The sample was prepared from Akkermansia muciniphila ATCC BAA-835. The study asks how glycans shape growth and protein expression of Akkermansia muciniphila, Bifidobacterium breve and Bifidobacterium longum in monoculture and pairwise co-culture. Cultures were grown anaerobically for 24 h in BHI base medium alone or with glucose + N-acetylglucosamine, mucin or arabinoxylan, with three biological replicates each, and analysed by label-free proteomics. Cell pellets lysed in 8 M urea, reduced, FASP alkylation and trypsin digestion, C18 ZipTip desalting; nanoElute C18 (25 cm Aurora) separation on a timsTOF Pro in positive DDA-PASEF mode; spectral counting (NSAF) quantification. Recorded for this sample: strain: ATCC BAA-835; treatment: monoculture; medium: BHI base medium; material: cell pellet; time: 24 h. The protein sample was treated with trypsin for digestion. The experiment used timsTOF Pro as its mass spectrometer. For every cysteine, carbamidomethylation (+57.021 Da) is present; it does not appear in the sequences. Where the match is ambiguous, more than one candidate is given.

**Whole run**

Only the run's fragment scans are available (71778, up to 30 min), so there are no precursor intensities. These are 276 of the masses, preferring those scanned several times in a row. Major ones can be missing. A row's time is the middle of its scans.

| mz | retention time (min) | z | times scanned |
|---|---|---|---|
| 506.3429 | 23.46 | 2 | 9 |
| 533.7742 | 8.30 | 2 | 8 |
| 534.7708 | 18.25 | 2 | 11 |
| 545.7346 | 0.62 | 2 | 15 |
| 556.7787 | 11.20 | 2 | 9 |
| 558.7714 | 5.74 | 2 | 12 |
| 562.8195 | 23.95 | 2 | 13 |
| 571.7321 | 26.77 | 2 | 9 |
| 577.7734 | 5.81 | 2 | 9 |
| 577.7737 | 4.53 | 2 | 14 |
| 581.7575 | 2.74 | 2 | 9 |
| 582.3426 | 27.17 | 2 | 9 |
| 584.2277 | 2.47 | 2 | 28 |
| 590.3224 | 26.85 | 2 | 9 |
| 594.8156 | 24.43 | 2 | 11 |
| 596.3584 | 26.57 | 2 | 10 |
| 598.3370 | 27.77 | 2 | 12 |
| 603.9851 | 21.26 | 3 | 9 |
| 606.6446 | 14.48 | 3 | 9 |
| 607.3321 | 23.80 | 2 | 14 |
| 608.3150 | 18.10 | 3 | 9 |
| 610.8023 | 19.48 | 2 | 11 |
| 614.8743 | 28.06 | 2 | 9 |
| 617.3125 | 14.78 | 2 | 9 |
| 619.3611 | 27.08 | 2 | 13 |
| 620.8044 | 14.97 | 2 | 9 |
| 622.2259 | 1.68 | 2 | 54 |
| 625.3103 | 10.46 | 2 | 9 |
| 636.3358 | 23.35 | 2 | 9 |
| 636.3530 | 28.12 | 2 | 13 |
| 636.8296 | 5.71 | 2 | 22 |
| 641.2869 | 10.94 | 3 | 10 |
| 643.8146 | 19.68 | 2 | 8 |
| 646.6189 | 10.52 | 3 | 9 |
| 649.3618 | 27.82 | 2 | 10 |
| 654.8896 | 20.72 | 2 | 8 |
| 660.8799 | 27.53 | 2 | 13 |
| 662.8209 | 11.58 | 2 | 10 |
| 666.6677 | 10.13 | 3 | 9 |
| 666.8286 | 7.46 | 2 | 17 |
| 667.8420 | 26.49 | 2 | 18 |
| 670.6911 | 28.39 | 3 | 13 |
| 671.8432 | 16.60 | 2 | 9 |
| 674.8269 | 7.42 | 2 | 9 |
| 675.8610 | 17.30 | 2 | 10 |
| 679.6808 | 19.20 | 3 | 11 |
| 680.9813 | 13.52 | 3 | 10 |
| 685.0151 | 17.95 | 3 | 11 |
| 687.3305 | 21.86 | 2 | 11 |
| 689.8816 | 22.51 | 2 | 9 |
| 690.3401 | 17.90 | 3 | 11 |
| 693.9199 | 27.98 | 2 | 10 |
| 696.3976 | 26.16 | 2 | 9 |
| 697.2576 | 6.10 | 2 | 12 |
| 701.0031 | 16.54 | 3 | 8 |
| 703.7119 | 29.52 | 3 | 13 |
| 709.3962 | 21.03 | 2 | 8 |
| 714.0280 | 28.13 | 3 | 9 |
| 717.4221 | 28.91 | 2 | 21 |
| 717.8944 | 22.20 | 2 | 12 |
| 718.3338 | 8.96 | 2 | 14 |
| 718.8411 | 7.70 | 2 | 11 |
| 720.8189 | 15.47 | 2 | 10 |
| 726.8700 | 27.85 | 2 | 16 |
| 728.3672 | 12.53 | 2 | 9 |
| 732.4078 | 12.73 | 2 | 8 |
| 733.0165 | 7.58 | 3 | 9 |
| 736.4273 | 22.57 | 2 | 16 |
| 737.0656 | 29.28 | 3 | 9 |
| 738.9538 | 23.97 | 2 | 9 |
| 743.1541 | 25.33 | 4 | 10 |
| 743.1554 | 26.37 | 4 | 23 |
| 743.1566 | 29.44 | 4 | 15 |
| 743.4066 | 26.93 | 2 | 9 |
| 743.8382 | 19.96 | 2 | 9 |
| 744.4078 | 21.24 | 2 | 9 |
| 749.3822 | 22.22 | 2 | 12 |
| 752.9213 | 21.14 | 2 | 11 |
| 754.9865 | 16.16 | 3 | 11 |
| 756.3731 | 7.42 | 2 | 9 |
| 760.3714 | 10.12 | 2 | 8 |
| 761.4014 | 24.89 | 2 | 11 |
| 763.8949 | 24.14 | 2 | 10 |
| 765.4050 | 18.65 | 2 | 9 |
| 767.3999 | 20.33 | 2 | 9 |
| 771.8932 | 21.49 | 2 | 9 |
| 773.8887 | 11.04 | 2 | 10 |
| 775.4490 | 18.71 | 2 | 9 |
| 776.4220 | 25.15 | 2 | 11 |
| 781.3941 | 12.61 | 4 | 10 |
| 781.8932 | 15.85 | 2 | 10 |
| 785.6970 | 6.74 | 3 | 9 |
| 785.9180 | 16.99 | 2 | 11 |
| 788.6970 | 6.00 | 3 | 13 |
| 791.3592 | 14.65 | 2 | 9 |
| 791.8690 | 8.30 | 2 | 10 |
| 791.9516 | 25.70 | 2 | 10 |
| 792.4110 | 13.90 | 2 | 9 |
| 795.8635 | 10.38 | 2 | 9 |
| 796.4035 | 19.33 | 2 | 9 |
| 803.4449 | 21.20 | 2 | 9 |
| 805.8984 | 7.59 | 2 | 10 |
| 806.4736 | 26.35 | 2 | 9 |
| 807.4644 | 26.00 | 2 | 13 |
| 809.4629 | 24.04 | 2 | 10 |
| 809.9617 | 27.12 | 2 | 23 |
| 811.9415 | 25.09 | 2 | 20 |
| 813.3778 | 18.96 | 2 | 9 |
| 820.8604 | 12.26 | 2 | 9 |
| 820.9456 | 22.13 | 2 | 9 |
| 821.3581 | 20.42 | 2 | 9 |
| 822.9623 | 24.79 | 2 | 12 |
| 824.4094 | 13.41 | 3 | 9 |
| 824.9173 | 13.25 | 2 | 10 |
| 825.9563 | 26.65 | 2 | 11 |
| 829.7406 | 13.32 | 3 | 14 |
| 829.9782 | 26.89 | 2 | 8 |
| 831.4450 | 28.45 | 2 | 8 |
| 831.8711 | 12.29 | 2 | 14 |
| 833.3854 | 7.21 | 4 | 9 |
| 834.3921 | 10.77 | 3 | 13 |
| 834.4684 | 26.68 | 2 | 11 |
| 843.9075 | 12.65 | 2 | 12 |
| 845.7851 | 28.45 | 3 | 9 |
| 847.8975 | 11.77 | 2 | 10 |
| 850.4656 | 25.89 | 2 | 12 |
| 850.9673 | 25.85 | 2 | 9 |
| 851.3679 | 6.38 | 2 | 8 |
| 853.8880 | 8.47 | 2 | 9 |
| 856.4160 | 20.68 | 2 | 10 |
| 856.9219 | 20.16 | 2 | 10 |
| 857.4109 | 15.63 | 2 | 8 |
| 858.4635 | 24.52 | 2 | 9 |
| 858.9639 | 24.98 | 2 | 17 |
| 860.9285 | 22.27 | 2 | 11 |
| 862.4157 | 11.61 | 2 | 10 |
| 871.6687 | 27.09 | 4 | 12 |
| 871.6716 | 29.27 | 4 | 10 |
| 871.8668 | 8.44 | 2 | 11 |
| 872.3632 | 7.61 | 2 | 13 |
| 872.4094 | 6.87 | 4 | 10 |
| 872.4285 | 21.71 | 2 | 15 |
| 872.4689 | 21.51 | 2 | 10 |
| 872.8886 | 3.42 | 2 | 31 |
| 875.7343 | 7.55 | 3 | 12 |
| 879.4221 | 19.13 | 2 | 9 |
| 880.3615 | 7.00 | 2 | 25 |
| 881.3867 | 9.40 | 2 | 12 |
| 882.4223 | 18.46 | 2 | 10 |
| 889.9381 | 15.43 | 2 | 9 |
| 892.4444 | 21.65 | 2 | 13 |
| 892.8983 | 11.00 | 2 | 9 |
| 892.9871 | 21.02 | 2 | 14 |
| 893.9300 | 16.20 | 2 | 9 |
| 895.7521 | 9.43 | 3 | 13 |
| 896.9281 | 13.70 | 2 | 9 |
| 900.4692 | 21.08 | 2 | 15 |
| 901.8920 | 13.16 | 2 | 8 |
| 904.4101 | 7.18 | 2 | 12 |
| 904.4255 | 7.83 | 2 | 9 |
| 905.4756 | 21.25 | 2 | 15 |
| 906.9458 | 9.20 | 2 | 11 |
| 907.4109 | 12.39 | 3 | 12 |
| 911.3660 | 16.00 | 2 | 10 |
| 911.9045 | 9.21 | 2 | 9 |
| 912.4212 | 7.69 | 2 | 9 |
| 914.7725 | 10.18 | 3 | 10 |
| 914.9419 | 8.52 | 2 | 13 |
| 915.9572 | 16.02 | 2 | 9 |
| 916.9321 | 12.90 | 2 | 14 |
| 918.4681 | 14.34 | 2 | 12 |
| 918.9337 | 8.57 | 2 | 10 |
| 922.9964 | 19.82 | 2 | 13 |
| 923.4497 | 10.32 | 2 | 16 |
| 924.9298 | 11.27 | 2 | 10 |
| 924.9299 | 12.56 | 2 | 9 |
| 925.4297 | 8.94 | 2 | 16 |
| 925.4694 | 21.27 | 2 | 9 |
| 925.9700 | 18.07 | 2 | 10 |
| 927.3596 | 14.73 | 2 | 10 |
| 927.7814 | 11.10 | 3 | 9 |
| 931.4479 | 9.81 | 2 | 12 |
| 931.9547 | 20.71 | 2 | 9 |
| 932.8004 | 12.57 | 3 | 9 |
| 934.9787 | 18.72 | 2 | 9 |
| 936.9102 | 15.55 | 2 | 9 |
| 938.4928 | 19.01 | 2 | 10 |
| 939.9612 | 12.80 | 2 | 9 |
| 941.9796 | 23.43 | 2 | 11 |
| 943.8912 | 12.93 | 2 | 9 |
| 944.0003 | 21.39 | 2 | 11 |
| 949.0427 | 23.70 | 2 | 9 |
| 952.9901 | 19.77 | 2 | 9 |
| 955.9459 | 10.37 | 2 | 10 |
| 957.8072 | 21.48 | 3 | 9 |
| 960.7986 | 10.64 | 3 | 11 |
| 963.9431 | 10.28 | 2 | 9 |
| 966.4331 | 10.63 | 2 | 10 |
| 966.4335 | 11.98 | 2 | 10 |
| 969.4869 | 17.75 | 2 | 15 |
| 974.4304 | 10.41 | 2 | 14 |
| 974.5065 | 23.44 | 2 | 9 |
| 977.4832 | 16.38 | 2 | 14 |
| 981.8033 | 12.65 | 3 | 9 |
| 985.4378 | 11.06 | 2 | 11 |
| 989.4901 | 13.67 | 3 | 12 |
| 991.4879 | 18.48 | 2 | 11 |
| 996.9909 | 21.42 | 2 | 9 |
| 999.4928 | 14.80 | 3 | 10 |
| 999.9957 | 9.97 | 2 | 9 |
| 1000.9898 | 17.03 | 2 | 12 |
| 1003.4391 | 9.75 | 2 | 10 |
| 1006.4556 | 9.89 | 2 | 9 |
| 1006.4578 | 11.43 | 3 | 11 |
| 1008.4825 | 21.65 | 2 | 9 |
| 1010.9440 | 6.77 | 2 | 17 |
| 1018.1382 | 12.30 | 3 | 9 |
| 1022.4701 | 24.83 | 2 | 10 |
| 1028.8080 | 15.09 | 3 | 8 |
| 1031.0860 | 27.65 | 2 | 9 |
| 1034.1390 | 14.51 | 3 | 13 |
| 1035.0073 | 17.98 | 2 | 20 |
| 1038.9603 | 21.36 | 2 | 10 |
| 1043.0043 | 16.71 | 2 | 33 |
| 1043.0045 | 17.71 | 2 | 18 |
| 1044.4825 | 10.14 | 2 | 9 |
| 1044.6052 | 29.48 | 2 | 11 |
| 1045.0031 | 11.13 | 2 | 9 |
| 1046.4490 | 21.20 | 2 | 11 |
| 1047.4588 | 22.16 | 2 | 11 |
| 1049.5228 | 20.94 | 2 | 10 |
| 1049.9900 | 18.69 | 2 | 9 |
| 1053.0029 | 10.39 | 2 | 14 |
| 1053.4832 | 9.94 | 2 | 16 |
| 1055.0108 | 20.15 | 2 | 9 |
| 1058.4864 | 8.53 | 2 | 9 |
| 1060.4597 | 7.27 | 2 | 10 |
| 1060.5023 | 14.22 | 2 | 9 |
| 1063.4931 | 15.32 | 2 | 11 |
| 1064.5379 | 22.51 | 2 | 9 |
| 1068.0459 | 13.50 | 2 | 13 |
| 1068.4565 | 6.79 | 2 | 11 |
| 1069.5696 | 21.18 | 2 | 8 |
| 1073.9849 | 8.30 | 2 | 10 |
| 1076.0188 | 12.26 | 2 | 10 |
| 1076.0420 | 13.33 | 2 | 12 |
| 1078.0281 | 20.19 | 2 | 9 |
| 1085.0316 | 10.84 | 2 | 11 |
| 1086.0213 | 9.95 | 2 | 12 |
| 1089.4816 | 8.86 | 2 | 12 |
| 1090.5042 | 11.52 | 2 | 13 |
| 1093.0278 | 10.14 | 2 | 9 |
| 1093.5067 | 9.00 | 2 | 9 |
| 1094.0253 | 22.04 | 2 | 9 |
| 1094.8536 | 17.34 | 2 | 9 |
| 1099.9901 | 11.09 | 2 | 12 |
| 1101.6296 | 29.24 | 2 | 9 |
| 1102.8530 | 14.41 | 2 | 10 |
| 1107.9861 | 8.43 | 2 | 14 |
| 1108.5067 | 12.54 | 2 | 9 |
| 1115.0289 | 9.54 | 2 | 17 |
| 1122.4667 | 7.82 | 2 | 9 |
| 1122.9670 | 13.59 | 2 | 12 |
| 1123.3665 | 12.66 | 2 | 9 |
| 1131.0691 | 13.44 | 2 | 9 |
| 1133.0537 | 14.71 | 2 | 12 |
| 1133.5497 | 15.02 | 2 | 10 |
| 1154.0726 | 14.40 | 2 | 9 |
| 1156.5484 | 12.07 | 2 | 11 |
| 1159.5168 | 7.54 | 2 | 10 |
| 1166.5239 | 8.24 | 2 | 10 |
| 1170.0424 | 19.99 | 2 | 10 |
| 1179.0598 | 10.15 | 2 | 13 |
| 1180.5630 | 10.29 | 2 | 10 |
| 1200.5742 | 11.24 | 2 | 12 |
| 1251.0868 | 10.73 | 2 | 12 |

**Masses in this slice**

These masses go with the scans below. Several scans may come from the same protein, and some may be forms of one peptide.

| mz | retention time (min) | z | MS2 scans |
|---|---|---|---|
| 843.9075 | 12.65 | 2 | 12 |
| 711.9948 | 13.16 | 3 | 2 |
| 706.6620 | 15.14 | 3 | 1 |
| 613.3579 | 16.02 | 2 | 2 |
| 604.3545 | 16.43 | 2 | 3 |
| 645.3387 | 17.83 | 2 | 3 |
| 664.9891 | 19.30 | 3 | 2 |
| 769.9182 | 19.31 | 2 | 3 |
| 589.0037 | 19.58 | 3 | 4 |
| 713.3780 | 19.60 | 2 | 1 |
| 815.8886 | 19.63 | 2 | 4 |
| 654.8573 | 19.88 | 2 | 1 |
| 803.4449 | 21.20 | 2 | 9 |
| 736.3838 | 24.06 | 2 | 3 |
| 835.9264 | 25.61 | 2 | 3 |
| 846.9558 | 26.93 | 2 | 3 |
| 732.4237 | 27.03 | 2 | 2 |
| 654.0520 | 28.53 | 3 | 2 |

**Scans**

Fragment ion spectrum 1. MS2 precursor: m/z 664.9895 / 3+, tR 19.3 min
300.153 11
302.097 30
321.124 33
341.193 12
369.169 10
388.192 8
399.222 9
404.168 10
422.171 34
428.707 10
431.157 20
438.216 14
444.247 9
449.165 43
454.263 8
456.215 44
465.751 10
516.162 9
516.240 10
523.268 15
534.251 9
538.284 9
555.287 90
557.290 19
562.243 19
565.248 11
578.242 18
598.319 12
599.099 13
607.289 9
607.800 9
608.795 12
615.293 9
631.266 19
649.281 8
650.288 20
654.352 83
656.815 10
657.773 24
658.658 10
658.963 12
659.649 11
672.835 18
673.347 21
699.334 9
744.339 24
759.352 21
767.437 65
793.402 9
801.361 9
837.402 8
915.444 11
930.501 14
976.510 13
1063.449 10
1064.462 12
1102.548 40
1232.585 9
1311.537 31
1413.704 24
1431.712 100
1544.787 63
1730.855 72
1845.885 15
Peaks accounted for:
341.19: y(3)
456.22: y(4)
555.29: y(5)
654.35: y(6)
767.44: y(7)
930.50: y(8)
465.75: y(8)^2+
523.27: y(9)^2+
1102.55: y(10)
672.84: y(12)^2+
1431.71: y(13)
1544.79: y(14)
1730.86: y(16)
1845.89: y(17)
449.17: b(4)
562.24: b(5)
649.28: b(6)
1063.45: b(10)
607.29: y(11)-H2O^2+
1413.70: y(13)-H2O
431.16: b(4)-H2O
631.27: b(6)-H2O
534.25: a(5)
300.15: int GEI
302.10: int DGE
1064.46: b(10) isotope
Best hit: FDGEISIEGDYLVVDGHK
P(correct): 99%
Also possible: none
Source protein: Glyceraldehyde-3-phosphate dehydrogenase (Amuc_1417, B2UKW7)

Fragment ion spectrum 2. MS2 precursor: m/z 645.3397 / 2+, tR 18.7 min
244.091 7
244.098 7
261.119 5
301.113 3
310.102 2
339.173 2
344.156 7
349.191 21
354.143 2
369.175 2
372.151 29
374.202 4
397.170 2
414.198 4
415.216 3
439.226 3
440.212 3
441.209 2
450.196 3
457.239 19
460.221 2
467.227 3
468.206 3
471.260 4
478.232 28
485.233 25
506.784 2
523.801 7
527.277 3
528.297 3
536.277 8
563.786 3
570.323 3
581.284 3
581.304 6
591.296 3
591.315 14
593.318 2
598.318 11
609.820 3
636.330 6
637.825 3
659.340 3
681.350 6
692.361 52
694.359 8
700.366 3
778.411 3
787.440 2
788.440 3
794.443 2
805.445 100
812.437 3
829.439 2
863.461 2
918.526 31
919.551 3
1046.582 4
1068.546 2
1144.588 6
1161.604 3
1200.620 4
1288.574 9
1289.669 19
Peaks accounted for:
349.19: y(3)
478.23: y(4)
591.32: y(5)
692.36: y(6)
805.45: y(7)
918.53: y(8)
1046.58: y(9)
523.80: y(9)^2+
1161.60: y(10)
581.30: y(10)^2+
609.82: y(11)^2+
244.09: b(3)
372.15: b(4)
485.23: b(5)
598.32: b(6)
812.44: b(8)
460.22: y(4)-H2O
787.44: y(7)-H2O
1144.59: y(10)-NH3
1200.62: y(11)-H2O
354.14: b(4)-H2O
467.23: b(5)-H2O
468.21: b(5)-NH3
581.28: b(6)-NH3
681.35: b(7)-H2O
794.44: b(8)-H2O
344.16: a(4)
457.24: a(5)
570.32: a(6)
636.33: precursor-H2O^2+
1289.67: precursor
301.11: int GDQ
414.20: int GDQI
415.22: int TLEA
Best hit: AGDQILTLEAMK
P(correct): 99%
Also possible: none
Source protein: Biotin/lipoyl attachment domain-containing protein (Amuc_0203, B2UM98)

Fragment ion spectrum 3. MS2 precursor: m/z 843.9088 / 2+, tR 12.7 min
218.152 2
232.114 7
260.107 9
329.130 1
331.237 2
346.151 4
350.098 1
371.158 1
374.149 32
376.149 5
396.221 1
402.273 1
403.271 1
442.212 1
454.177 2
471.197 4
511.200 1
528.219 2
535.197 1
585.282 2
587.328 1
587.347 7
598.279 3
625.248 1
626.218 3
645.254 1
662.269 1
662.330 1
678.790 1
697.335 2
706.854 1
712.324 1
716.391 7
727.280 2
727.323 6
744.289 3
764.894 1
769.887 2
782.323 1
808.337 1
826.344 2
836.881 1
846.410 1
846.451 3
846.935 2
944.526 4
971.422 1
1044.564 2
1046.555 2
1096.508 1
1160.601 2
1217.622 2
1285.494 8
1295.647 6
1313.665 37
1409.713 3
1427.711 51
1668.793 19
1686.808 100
Peaks accounted for:
218.15: y(2)
331.24: y(3)
402.27: y(4)
587.35: y(6)
716.39: y(7)
1044.56: y(10)
1313.67: y(13)
1427.71: y(14)
260.11: b(2)
374.15: b(3)
471.20: b(4)
528.22: b(5)
744.29: b(7)
971.42: b(9)
1295.65: y(13)-H2O
1409.71: y(14)-H2O
454.18: b(4)-NH3
511.20: b(5)-NH3
625.25: b(6)-H2O
626.22: b(6)-NH3
727.28: b(7)-NH3
826.34: b(8)-NH3
232.11: a(2)
346.15: a(3)
1686.81: precursor
598.28: int PGDTVQ
Best hit: CVNPGDTVQEGQALAK
P(correct): 99%
Also possible: none
Source protein: Biotin/lipoyl attachment domain-containing protein (Amuc_0203, B2UM98)

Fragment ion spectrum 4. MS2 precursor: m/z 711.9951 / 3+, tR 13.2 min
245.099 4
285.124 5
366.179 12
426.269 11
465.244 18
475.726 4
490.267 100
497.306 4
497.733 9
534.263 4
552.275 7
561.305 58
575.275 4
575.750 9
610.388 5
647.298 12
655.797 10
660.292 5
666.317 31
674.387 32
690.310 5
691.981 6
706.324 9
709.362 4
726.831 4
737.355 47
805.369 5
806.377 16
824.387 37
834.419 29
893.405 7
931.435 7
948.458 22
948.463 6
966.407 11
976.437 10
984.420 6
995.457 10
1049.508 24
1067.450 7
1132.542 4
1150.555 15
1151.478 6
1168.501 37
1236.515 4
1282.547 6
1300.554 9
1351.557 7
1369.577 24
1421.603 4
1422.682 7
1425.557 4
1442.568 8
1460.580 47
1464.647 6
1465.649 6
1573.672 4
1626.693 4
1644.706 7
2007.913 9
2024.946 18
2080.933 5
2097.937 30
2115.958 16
Peaks accounted for:
490.27: y(4)
561.31: y(5)
674.39: y(6)
834.42: y(7)
948.46: y(8)
1049.51: y(9)
1150.56: y(10)
655.80: y(11)^2+
366.18: b(3)
465.24: b(4)
552.28: b(5)
666.32: b(6)
737.36: b(7)
824.39: b(8)
984.42: b(9)
1300.55: b(12)
1460.58: b(13)
1573.67: b(14)
1644.71: b(15)
426.27: y(4)-CH4SO
497.31: y(5)-CH4SO
610.39: y(6)-CH4SO
931.44: y(8)-NH3
1132.54: y(10)-H2O
690.31: y(12)-H2O^2+
534.26: b(5)-H2O
806.38: b(8)-H2O
966.41: b(9)-H2O
1067.45: b(10)-H2O
1168.50: b(11)-H2O
1282.55: b(12)-H2O
1442.57: b(13)-H2O
1626.69: b(15)-H2O
709.36: a(7)
706.32: precursor-NH3^3+
Best hit: HDIVSNASCTTNCLAPM[+15.9949]VK
P(correct): 99%
Also possible: none
Source protein: Glyceraldehyde-3-phosphate dehydrogenase (Amuc_1417, B2UKW7)

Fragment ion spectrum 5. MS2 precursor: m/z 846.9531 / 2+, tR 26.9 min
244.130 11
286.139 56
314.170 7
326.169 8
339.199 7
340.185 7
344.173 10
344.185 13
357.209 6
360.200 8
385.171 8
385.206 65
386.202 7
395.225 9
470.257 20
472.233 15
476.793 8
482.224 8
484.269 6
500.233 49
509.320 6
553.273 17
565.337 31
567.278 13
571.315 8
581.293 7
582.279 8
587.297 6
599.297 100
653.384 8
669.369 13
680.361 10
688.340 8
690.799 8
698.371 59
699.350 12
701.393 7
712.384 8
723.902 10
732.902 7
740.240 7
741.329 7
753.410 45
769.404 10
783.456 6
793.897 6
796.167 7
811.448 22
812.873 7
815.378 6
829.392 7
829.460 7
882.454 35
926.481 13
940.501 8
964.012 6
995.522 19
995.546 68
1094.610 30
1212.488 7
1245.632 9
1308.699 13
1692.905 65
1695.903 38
Peaks accounted for:
395.23: y(3)
565.34: y(5)
753.41: y(7)
882.45: y(8)
995.55: y(9)
1094.61: y(10)
1308.70: y(12)
732.90: y(14)^2+
286.14: b(3)
385.21: b(4)
500.23: b(5)
599.30: b(6)
698.37: b(7)
811.45: b(8)
940.50: b(9)
723.90: y(14)-H2O^2+
482.22: b(5)-H2O
581.29: b(6)-H2O
680.36: b(7)-H2O
783.46: a(8)
1692.91: precursor
314.17: int VDV
Best hit: DLGVDVVLESTGLFTK
P(correct): 99%
Also possible: none
Source protein: Glyceraldehyde-3-phosphate dehydrogenase (Amuc_1417, B2UKW7)

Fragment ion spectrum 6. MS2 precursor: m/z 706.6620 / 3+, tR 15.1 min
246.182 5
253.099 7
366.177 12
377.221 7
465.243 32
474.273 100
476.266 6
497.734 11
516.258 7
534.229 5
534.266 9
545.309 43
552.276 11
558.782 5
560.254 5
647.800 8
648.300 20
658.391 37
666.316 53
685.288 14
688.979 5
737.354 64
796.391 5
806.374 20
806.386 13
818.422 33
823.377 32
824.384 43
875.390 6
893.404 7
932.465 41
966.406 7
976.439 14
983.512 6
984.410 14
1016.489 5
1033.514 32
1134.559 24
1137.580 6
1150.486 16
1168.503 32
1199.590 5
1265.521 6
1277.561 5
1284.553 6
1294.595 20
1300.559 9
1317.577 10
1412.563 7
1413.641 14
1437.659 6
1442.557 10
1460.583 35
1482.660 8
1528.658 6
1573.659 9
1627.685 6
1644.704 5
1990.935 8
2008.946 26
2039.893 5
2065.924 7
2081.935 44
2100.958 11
Relative to scan 4, the neutral mass is about 16.00 Da lighter. The peaks in common include that scan's b(6), b(7), b(8), b(9), b(12), b(13), b(14) and b(15). Shifted by that mass: that scan's y(4) to 474.27, y(5) to 545.31, y(6) to 658.39, y(7) to 818.42, y(8) to 932.47.
Peaks accounted for:
246.18: y(2)
377.22: y(3)
474.27: y(4)
545.31: y(5)
658.39: y(6)
818.42: y(7)
932.47: y(8)
1033.51: y(9)
1134.56: y(10)
1294.60: y(11)
647.80: y(11)^2+
366.18: b(3)
465.24: b(4)
552.28: b(5)
666.32: b(6)
737.35: b(7)
824.38: b(8)
984.41: b(9)
1300.56: b(12)
1460.58: b(13)
1573.66: b(14)
1644.70: b(15)
1016.49: y(9)-NH3
558.78: y(10)-H2O^2+
1277.56: y(11)-NH3
534.27: b(5)-H2O
648.30: b(6)-H2O
806.37: b(8)-H2O
966.41: b(9)-H2O
534.23: b(10)-H2O^2+
1168.50: b(11)-H2O
1442.56: b(13)-H2O
1627.69: b(15)-NH3
796.39: a(8)
Best hit: HDIVSNASCTTNCLAPMVK
P(correct): 99%
Also possible: none
Source protein: Glyceraldehyde-3-phosphate dehydrogenase (Amuc_1417, B2UKW7)

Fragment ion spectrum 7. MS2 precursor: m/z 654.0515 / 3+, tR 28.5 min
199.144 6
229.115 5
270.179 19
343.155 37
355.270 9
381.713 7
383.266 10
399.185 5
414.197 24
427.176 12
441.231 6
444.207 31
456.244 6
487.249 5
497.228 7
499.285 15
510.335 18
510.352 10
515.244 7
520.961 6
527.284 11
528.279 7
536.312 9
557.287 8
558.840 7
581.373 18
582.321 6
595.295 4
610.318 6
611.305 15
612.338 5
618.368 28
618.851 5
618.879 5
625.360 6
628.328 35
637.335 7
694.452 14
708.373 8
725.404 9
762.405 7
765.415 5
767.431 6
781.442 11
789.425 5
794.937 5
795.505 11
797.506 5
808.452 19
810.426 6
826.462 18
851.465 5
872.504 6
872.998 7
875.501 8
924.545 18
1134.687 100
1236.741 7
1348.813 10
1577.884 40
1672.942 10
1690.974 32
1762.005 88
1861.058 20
Peaks accounted for:
510.34: y(4)
581.37: y(5)
694.45: y(6)
795.51: y(7)
924.55: y(8)
1134.69: y(10)
618.37: y(11)^2+
1348.81: y(12)
1577.88: y(14)
1690.97: y(15)
1762.01: y(16)
1861.06: y(17)
199.14: b(2)
270.18: b(3)
383.27: b(4)
612.34: b(6)
725.40: b(7)
826.46: b(8)
355.27: y(3)-H2O
558.84: y(10)-H2O^2+
1672.94: y(15)-H2O
872.50: y(16)-H2O^2+
873.00: y(16)-NH3^2+
595.30: b(6)-NH3
808.45: b(8)-H2O
414.20: int AIND
441.23: int TPIE
444.21: int NDLT
456.24: int INDL
Best hit: VVAINDLTPIETIAHLLK
P(correct): 99%
Also possible: none
Source protein: Glyceraldehyde-3-phosphate dehydrogenase (Amuc_1417, B2UKW7)

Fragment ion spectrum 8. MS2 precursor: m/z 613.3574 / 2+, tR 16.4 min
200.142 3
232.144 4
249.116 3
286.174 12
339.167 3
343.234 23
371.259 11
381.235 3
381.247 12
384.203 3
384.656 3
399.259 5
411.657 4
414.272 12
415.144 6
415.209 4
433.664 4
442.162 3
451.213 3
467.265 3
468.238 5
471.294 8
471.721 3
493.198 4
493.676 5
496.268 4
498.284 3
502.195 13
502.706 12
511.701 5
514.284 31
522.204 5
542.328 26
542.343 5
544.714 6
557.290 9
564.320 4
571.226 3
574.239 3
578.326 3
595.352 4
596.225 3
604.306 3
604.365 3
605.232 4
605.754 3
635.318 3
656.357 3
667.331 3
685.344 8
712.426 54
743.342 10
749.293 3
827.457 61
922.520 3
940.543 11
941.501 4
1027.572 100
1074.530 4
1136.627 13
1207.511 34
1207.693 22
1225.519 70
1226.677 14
Peaks accounted for:
343.23: y(3)
414.27: y(4)
471.29: y(5)
542.33: y(6)
712.43: y(8)
827.46: y(9)
940.54: y(10)
1027.57: y(11)
286.17: b(3)
399.26: b(4)
514.28: b(5)
922.52: y(10)-H2O
381.25: b(4)-H2O
496.27: b(5)-H2O
595.35: b(6)-H2O
Best hit: VVSLDVAAGAPVK
P(correct): 99%
Also possible: none
Source protein: Biotin/lipoyl attachment domain-containing protein (Amuc_0203, B2UM98)

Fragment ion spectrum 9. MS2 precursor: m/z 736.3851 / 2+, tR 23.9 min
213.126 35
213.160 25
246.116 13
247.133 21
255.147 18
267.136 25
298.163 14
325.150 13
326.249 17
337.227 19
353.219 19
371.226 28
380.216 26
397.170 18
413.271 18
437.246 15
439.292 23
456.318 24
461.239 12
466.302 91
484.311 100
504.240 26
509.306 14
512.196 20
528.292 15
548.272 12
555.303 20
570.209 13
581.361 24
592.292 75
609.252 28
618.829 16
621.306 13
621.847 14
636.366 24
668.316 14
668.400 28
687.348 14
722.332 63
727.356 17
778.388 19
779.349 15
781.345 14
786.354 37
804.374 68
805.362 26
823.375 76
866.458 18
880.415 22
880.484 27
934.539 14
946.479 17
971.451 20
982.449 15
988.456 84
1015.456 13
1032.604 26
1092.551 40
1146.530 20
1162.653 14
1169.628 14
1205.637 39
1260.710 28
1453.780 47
Peaks accounted for:
267.14: y(2)
380.22: y(3)
592.29: y(5)
804.37: y(7)
988.46: y(9)
1146.53: y(11)
213.16: b(2)
326.25: b(3)
413.27: b(4)
484.31: b(5)
581.36: b(6)
668.40: b(7)
880.48: b(9)
1092.55: b(11)
1205.64: b(12)
786.35: y(7)-H2O
466.30: b(5)-H2O
456.32: a(5)
397.17: int PSPD
609.25: int PSPDPD
Best hit: VLISAPSPDPDLTF
P(correct): 99%
Also possible: none
Source protein: Glyceraldehyde-3-phosphate dehydrogenase (Amuc_1417, B2UKW7)

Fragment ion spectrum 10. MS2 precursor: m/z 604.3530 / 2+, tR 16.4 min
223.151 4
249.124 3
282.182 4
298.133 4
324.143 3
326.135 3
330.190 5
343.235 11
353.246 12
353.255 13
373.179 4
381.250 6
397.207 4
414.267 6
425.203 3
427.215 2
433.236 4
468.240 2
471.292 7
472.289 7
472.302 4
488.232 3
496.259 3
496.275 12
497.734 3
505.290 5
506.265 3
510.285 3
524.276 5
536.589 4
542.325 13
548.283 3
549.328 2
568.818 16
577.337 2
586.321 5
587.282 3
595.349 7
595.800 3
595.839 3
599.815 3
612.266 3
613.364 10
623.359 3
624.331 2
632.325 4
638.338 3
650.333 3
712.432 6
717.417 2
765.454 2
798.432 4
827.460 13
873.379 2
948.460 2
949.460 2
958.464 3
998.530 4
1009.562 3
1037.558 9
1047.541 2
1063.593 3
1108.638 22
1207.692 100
Against scan 8, the neutral mass is about 18.01 Da lighter. The peaks in common include that scan's y(3), y(4), y(5), y(6), y(8) and y(9). Moved by the same mass: scan 8's b(4) to 381.25, b(5) to 496.28, y(11) to 1009.56.
Peaks accounted for:
343.24: y(3)
414.27: y(4)
471.29: y(5)
542.33: y(6)
613.36: y(7)
712.43: y(8)
827.46: y(9)
1009.56: y(11)
505.29: y(11)^2+
1108.64: y(12)
381.25: b(4)
496.28: b(5)
595.35: b(6)
577.34: b(6)-H2O
353.26: a(4)
595.84: precursor-NH3^2+
282.18: int VS[-18.0106]L
397.21: int VS[-18.0106]LD
Best hit: VVS[-18.0106]LDVAAGAPVK
P(correct): 85%
Also possible: another sequence or form (prob. 15%)
Source protein: Biotin/lipoyl attachment domain-containing protein (Amuc_0203, B2UM98)

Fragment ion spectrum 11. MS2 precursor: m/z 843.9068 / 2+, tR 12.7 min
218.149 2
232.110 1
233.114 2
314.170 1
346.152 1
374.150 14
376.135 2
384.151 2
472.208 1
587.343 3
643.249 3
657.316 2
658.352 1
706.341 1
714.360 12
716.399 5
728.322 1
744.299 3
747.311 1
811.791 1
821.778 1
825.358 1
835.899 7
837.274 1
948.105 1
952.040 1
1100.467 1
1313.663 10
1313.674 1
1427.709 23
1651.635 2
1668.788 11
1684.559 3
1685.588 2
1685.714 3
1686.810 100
Same precursor as scan 3 and at about the same time. Shared peaks include scan 3's b(3), b(7), y(2), y(6), y(7), y(13) and y(14).
Peaks accounted for:
218.15: y(2)
587.34: y(6)
716.40: y(7)
1313.67: y(13)
1427.71: y(14)
714.36: y(14)^2+
374.15: b(3)
643.25: b(6)
744.30: b(7)
1100.47: b(10)
825.36: b(8)-H2O
232.11: a(2)
346.15: a(3)
1686.81: precursor
384.15: int NPGD
Best hit: CVNPGDTVQEGQALAK
P(correct): 90%
Also possible: none
Source protein: Biotin/lipoyl attachment domain-containing protein (Amuc_0203, B2UM98)

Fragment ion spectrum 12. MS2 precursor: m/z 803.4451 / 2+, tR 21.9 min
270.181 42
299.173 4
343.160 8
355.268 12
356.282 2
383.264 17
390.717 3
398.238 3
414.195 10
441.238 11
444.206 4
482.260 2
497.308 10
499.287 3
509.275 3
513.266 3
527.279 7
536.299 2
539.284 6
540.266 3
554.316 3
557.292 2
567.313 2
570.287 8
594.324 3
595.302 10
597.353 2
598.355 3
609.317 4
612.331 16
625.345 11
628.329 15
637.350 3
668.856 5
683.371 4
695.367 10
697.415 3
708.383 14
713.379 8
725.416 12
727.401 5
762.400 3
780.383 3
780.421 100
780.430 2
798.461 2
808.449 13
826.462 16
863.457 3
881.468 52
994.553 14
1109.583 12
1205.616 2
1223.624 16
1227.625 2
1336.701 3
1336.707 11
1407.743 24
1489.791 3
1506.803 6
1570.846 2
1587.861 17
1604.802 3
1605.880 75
Relative to scan 7, the neutral mass is about 354.26 Da lighter. The peaks in common include that scan's b(3), b(4), b(6), b(7) and b(8). Shifted by that mass: scan 7's y(8) to 570.29 (y(5) here), y(10) to 780.42 (y(7) here), y(12) to 994.55 (y(9) here), y(14) to 1223.62 (y(11) here), y(15) to 1336.71 (y(12) here).
Peaks accounted for:
570.29: y(5)
683.37: y(6)
780.42: y(7)
390.72: y(7)^2+
881.47: y(8)
994.55: y(9)
1109.58: y(10)
1223.62: y(11)
1336.71: y(12)
668.86: y(12)^2+
1407.74: y(13)
1506.80: y(14)
270.18: b(3)
383.26: b(4)
497.31: b(5)
612.33: b(6)
725.42: b(7)
826.46: b(8)
863.46: y(8)-H2O
1205.62: y(11)-H2O
695.37: y(13)-H2O^2+
1489.79: y(14)-NH3
594.32: b(6)-H2O
595.30: b(6)-NH3
708.38: b(7)-NH3
808.45: b(8)-H2O
355.27: a(4)
1605.88: precursor
299.17: int AIN
343.16: int IND
398.24: int VAIN
414.20: int AIND
444.21: int NDLT
554.32: int PIETI
Best hit: VVAINDLTPIETIAH
P(correct): 99%
Also possible: none
Source protein: Glyceraldehyde-3-phosphate dehydrogenase (Amuc_1417, B2UKW7)

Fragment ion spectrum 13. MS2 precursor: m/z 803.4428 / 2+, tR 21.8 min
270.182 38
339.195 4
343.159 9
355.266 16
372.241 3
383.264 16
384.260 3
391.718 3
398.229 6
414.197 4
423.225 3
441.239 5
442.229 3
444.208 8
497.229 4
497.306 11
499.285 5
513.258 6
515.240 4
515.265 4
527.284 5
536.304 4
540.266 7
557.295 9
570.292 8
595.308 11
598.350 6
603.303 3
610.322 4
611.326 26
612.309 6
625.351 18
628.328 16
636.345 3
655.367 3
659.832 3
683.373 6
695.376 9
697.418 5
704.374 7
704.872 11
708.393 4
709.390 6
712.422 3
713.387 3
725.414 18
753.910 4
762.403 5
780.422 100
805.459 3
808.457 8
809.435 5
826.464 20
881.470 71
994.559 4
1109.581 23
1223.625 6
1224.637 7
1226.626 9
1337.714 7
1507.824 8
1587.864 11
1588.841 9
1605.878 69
The same precursor as scan 12 and at about the same time. The peaks in common include that scan's b(8), y(5), y(6), y(7), y(8), y(9), y(10) and y(11).
Peaks accounted for:
441.24: y(4)
570.29: y(5)
683.37: y(6)
780.42: y(7)
881.47: y(8)
994.56: y(9)
1109.58: y(10)
1223.63: y(11)
612.31: y(11)^2+
704.37: y(13)^2+
753.91: y(14)^2+
270.18: b(3)
383.26: b(4)
497.31: b(5)
725.41: b(7)
826.46: b(8)
762.40: y(7)-H2O
603.30: y(11)-H2O^2+
695.38: y(13)-H2O^2+
595.31: b(6)-NH3
708.39: b(7)-NH3
808.46: b(8)-H2O
809.44: b(8)-NH3
697.42: a(7)
1605.88: precursor
343.16: int IND
414.20: int AIND
444.21: int NDLT
625.35: int PIETIA
704.87: y(13)^2+ isotope
1224.64: y(11) isotope
Best hit: VVAINDLTPIETIAH
P(correct): 99%
Also possible: none
Source protein: Glyceraldehyde-3-phosphate dehydrogenase (Amuc_1417, B2UKW7)

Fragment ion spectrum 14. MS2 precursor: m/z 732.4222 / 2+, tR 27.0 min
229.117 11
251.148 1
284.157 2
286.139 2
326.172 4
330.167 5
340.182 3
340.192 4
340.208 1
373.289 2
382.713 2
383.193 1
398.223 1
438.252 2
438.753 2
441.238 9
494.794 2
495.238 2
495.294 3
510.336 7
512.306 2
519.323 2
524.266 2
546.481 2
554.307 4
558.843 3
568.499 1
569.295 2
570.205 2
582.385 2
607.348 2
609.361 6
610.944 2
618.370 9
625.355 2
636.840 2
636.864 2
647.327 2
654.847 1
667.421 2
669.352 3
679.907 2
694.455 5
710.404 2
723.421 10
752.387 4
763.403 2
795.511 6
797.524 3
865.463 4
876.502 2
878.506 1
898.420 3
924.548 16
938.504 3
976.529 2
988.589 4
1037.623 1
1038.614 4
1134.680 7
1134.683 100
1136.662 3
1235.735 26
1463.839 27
Against scan 7, this peptide measures about 496.30 Da lighter. Shared peaks include scan 7's y(4), y(6), y(7), y(8), y(10) and y(11)^2+. Moved by the same mass: scan 7's b(8) to 330.17 (b(3) here).
Peaks accounted for:
510.34: y(4)
694.46: y(6)
795.51: y(7)
924.55: y(8)
1037.62: y(9)
519.32: y(9)^2+
1134.68: y(10)
1235.74: y(11)
618.37: y(11)^2+
229.12: b(2)
330.17: b(3)
669.35: b(6)
558.84: y(10)-H2O^2+
609.36: y(11)-H2O^2+
752.39: b(7)-H2O
865.46: b(8)-H2O
723.42: precursor-H2O^2+
1463.84: precursor
251.15: int HL
625.36: int PIETIA
Best hit: DLTPIETIAHLLK
P(correct): 99%
Also possible: none
Source protein: Glyceraldehyde-3-phosphate dehydrogenase (Amuc_1417, B2UKW7)

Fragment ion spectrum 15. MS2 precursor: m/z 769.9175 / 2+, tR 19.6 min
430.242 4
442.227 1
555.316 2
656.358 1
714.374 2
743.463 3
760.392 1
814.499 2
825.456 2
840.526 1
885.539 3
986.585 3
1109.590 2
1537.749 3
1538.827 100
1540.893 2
Peaks accounted for:
430.24: y(3)
825.46: y(7)
714.37: b(6)
1109.59: b(10)
1538.83: precursor
Best hit: ITVERDPANLPWK
P(correct): 60%
Also possible: another sequence or form (prob. 40%)
Source protein: Glyceraldehyde-3-phosphate dehydrogenase (Amuc_1417, B2UKW7), if the peptide is right

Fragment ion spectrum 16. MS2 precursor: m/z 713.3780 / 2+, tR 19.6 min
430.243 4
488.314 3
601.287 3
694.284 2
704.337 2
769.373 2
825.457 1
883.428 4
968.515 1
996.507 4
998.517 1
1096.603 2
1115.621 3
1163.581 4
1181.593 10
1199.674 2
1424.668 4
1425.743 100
Peaks accounted for:
430.24: y(3)
825.46: y(7)
1096.60: y(9)
601.29: b(5)
769.37: b(7)
883.43: b(8)
996.51: b(9)
968.52: a(9)
1425.74: precursor
Best hit: TVERDPANLPWK
P(correct): 90%
Also possible: none
Source protein: Glyceraldehyde-3-phosphate dehydrogenase (Amuc_1417, B2UKW7)

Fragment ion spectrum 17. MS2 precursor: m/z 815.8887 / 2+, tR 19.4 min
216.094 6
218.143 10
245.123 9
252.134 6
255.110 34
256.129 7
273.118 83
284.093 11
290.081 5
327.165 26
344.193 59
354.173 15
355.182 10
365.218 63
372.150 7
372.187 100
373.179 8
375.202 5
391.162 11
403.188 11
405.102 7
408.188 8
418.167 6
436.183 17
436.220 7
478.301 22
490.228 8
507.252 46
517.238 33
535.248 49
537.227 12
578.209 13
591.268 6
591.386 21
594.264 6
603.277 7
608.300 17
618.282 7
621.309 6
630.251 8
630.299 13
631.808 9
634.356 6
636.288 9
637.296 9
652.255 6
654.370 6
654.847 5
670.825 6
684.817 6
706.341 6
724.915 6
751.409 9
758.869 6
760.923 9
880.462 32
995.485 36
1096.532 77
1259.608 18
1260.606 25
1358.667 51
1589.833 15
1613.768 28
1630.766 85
Peaks accounted for:
365.22: y(3)
478.30: y(4)
591.39: y(5)
751.41: y(6)
880.46: y(7)
995.49: y(8)
1096.53: y(9)
1259.61: y(10)
630.30: y(10)^2+
1358.67: y(11)
758.87: y(13)^2+
273.12: b(4)
372.19: b(5)
535.25: b(6)
636.29: b(7)
670.83: y(11)-H2O^2+
706.34: y(12)-H2O^2+
255.11: b(4)-H2O
354.17: b(5)-H2O
517.24: b(6)-H2O
618.28: b(7)-H2O
245.12: a(4)
344.19: a(5)
507.25: a(6)
608.30: a(7)
1630.77: precursor
290.08: int EC
1260.61: y(10) isotope
Best hit: GGSAVYTDECLLFAK
P(correct): 99%
Also possible: none
Source protein: Prenyltransferase (Amuc_1431, B2UKY0)

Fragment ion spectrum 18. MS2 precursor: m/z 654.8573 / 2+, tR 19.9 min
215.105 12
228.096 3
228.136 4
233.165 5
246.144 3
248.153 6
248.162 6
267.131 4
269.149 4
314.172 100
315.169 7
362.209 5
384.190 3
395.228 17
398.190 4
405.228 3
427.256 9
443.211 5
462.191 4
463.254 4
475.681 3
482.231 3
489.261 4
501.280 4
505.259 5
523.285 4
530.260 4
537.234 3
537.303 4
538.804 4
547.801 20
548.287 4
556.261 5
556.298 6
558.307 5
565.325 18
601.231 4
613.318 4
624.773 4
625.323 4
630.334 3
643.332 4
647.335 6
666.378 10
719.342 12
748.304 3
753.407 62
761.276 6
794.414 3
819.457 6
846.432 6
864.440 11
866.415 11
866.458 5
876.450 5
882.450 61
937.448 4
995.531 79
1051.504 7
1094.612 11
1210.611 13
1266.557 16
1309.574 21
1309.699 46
Against scan 5, the neutral mass is about 384.19 Da lighter. Recurring here: that scan's y(3), y(5), y(7), y(8), y(9) and y(10). Moved by the same mass: that scan's b(6) to 215.11 (b(2) here), b(7) to 314.17 (b(3) here), b(8) to 427.26 (b(4) here), b(9) to 556.30 (b(5) here).
Peaks accounted for:
248.16: y(2)
395.23: y(3)
565.33: y(5)
666.38: y(6)
753.41: y(7)
882.45: y(8)
995.53: y(9)
1094.61: y(10)
547.80: y(10)^2+
215.11: b(2)
314.17: b(3)
427.26: b(4)
556.30: b(5)
643.33: b(6)
864.44: y(8)-H2O
489.26: y(9)-H2O^2+
538.80: y(10)-H2O^2+
625.32: b(6)-H2O
362.21: int LFT
Best hit: DVVLESTGLFTK
P(correct): 99%
Also possible: none
Source protein: Glyceraldehyde-3-phosphate dehydrogenase (Amuc_1417, B2UKW7)

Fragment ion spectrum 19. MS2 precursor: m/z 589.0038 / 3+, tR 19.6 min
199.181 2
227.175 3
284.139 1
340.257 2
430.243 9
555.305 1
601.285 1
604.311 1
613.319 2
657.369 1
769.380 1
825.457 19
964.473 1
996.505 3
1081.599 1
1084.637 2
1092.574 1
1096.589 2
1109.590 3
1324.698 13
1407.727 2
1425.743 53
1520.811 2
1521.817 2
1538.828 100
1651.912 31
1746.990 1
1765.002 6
Compared with scan 16, the neutral mass is about 339.25 Da heavier. Recurring here: that scan's y(3), y(7) and y(9).
Peaks accounted for:
430.24: y(3)
657.37: y(5)
825.46: y(7)
1096.59: y(9)
613.32: y(10)^2+
1324.70: y(11)
1425.74: y(12)
1538.83: y(13)
1651.91: y(14)
227.18: b(2)
340.26: b(3)
604.31: y(10)-H2O^2+
1407.73: y(12)-H2O
1520.81: y(13)-H2O
199.18: a(2)
1765.00: precursor
284.14: int PW
1521.82: y(13)-H2O isotope
Best hit: ILITVERDPANLPWK
P(correct): 99%
Also possible: none
Source protein: Glyceraldehyde-3-phosphate dehydrogenase (Amuc_1417, B2UKW7)

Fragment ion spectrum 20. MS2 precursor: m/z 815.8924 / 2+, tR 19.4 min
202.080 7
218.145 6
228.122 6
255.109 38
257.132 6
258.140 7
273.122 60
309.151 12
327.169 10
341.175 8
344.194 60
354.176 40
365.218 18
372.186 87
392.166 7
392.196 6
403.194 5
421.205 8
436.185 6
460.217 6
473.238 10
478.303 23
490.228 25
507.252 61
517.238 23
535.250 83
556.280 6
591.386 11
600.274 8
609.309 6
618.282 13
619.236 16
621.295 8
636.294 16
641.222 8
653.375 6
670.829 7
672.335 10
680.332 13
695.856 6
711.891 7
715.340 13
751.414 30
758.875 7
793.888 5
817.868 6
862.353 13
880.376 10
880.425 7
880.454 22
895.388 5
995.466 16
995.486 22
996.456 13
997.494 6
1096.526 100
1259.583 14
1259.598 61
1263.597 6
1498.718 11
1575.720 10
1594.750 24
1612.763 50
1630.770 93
The same precursor as scan 17 and at about the same time. Recurring here: that scan's y(4), y(5), y(6), y(7), y(8), y(9), y(10) and y(13)^2+.
Peaks accounted for:
365.22: y(3)
478.30: y(4)
591.39: y(5)
751.41: y(6)
880.45: y(7)
995.49: y(8)
1096.53: y(9)
1259.60: y(10)
758.88: y(13)^2+
202.08: b(3)
273.12: b(4)
372.19: b(5)
535.25: b(6)
636.29: b(7)
880.38: b(9)
621.30: y(10)-H2O^2+
670.83: y(11)-H2O^2+
1498.72: y(13)-H2O
255.11: b(4)-H2O
354.18: b(5)-H2O
517.24: b(6)-H2O
618.28: b(7)-H2O
862.35: b(9)-H2O
344.19: a(5)
507.25: a(6)
1630.77: precursor
421.21: int SAVY
Best hit: GGSAVYTDECLLFAK
P(correct): 99%
Also possible: none
Source protein: Prenyltransferase (Amuc_1431, B2UKY0)

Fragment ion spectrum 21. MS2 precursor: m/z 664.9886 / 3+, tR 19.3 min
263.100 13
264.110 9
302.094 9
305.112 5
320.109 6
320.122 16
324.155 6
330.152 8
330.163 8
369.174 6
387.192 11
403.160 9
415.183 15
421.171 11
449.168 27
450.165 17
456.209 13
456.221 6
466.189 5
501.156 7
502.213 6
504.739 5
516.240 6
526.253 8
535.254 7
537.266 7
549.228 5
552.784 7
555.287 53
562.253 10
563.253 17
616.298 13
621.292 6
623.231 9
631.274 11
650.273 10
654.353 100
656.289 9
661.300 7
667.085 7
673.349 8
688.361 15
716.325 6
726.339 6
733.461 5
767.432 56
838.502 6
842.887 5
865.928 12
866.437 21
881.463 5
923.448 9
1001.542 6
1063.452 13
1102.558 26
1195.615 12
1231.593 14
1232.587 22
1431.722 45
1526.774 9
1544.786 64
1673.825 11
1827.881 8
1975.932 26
Same precursor as scan 1 and at about the same time. The peaks in common include that scan's b(10), y(4), y(5), y(6), y(7), y(10), y(13) and y(14).
Peaks accounted for:
456.22: y(4)
555.29: y(5)
654.35: y(6)
767.43: y(7)
1102.56: y(10)
1231.59: y(11)
616.30: y(11)^2+
1431.72: y(13)
1544.79: y(14)
1673.83: y(15)
865.93: y(16)^2+
923.45: y(17)^2+
263.10: b(2)
320.12: b(3)
449.17: b(4)
562.25: b(5)
1063.45: b(10)
537.27: y(5)-H2O
1526.77: y(14)-H2O
1827.88: y(17)-H2O
631.27: b(6)-H2O
421.17: a(4)
302.09: int DGE
330.16: int EIS
415.18: int DGEI
866.44: y(16)^2+ isotope
Best hit: FDGEISIEGDYLVVDGHK
P(correct): 90%
Also possible: FDGEISIDGEYLVVDGHK (prob. 5%)
Source protein: Glyceraldehyde-3-phosphate dehydrogenase (Amuc_1417, B2UKW7)

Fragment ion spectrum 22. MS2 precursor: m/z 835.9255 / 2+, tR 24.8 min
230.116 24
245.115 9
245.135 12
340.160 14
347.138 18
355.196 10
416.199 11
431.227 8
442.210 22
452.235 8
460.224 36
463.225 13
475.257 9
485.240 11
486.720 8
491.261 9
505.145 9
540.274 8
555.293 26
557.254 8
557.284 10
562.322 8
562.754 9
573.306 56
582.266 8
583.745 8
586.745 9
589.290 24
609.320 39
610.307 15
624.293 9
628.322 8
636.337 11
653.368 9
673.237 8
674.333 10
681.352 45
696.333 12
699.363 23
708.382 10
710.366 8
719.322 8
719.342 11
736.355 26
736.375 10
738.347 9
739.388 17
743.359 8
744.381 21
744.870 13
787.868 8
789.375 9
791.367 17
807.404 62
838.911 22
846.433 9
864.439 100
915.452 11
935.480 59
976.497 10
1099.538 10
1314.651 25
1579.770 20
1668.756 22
Peaks accounted for:
609.32: y(6)
864.44: y(9)
935.48: y(10)
347.14: b(3)
460.22: b(4)
573.31: b(5)
736.38: b(6)
807.40: b(7)
846.43: y(9)-H2O
442.21: b(4)-H2O
555.29: b(5)-H2O
719.34: b(6)-NH3
Best hit: MNTIIYAPASGTLTAF
P(correct): 90%
Also possible: none
Source protein: Biotin/lipoyl attachment domain-containing protein (Amuc_0203, B2UM98)

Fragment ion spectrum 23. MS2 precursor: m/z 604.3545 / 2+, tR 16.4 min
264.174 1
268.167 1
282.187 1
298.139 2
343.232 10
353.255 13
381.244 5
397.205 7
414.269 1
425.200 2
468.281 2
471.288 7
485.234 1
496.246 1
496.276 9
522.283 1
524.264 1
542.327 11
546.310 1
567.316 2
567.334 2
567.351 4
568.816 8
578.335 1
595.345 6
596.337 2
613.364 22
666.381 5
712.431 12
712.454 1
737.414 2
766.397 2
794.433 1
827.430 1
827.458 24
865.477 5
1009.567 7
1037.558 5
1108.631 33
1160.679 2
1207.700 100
Same precursor as scan 10 and at about the same time. Recurring here: that scan's y(4), y(5), y(6), y(7), y(8), y(9), y(11) and y(12).
Peaks accounted for:
343.23: y(3)
414.27: y(4)
471.29: y(5)
542.33: y(6)
613.36: y(7)
712.43: y(8)
827.46: y(9)
1009.57: y(11)
1108.63: y(12)
268.17: b(3)
381.24: b(4)
496.28: b(5)
595.35: b(6)
666.38: b(7)
737.41: b(8)
794.43: b(9)
865.48: b(10)
596.34: y(7)-NH3
546.31: y(12)-NH3^2+
353.26: a(4)
468.28: a(5)
567.35: a(6)
1207.70: precursor
298.14: int S[-18.0106]LD
397.21: int VS[-18.0106]LD
Best hit: VVS[-18.0106]LDVAAGAPVK
P(correct): 85%
Also possible: another sequence or form (prob. 15%)
Source protein: Biotin/lipoyl attachment domain-containing protein (Amuc_0203, B2UM98)

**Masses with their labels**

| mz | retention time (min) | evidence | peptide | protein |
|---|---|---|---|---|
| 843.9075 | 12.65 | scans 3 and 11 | CVNPGDTVQEGQALAK | Biotin/lipoyl attachment domain-containing protein (B2UM98) |
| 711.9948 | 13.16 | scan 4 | HDIVSNASCTTNCLAPM[+15.9949]VK | Glyceraldehyde-3-phosphate dehydrogenase (B2UKW7) |
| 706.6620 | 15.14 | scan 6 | HDIVSNASCTTNCLAPMVK | Glyceraldehyde-3-phosphate dehydrogenase (B2UKW7) |
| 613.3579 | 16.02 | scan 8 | VVSLDVAAGAPVK | Biotin/lipoyl attachment domain-containing protein (B2UM98) |
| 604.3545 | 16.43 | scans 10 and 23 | VVS[-18.0106]LDVAAGAPVK | Biotin/lipoyl attachment domain-containing protein (B2UM98) |
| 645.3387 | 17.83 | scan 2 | AGDQILTLEAMK | Biotin/lipoyl attachment domain-containing protein (B2UM98) |
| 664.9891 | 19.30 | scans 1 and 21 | FDGEISIEGDYLVVDGHK | Glyceraldehyde-3-phosphate dehydrogenase (B2UKW7) |
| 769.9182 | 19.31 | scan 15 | ITVERDPANLPWK (uncertain) | Glyceraldehyde-3-phosphate dehydrogenase (B2UKW7), if the peptide is right |
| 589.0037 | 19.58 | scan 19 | ILITVERDPANLPWK | Glyceraldehyde-3-phosphate dehydrogenase (B2UKW7) |
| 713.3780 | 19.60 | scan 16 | TVERDPANLPWK | Glyceraldehyde-3-phosphate dehydrogenase (B2UKW7) |
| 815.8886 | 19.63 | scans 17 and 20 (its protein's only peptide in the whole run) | GGSAVYTDECLLFAK | Prenyltransferase (B2UKY0) (rests on one peptide) |
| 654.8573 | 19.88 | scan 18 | DVVLESTGLFTK | Glyceraldehyde-3-phosphate dehydrogenase (B2UKW7) |
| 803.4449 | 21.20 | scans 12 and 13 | VVAINDLTPIETIAH | Glyceraldehyde-3-phosphate dehydrogenase (B2UKW7) |
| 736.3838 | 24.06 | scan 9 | VLISAPSPDPDLTF | Glyceraldehyde-3-phosphate dehydrogenase (B2UKW7) |
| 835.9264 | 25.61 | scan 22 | MNTIIYAPASGTLTAF | Biotin/lipoyl attachment domain-containing protein (B2UM98) |
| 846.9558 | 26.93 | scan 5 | DLGVDVVLESTGLFTK | Glyceraldehyde-3-phosphate dehydrogenase (B2UKW7) |
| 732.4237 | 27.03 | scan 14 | DLTPIETIAHLLK | Glyceraldehyde-3-phosphate dehydrogenase (B2UKW7) |
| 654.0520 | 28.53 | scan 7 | VVAINDLTPIETIAHLLK | Glyceraldehyde-3-phosphate dehydrogenase (B2UKW7) |

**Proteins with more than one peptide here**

- Scans 1, 4, 5, 6, 7, 9, 12, 13, 14, 16, 18, 19 and 21: 10 peptides of Glyceraldehyde-3-phosphate dehydrogenase (Amuc_1417, B2UKW7). These scans cover residues 28-45, 53-101, 116-129 and 143-161 of its 341 residues. Scan 15 may belong here too.
- Scans 2, 3, 8, 10, 11, 22 and 23: 4 peptides of Biotin/lipoyl attachment domain-containing protein (Amuc_0203, B2UM98). These scans cover residues 75-131 of its 133 residues.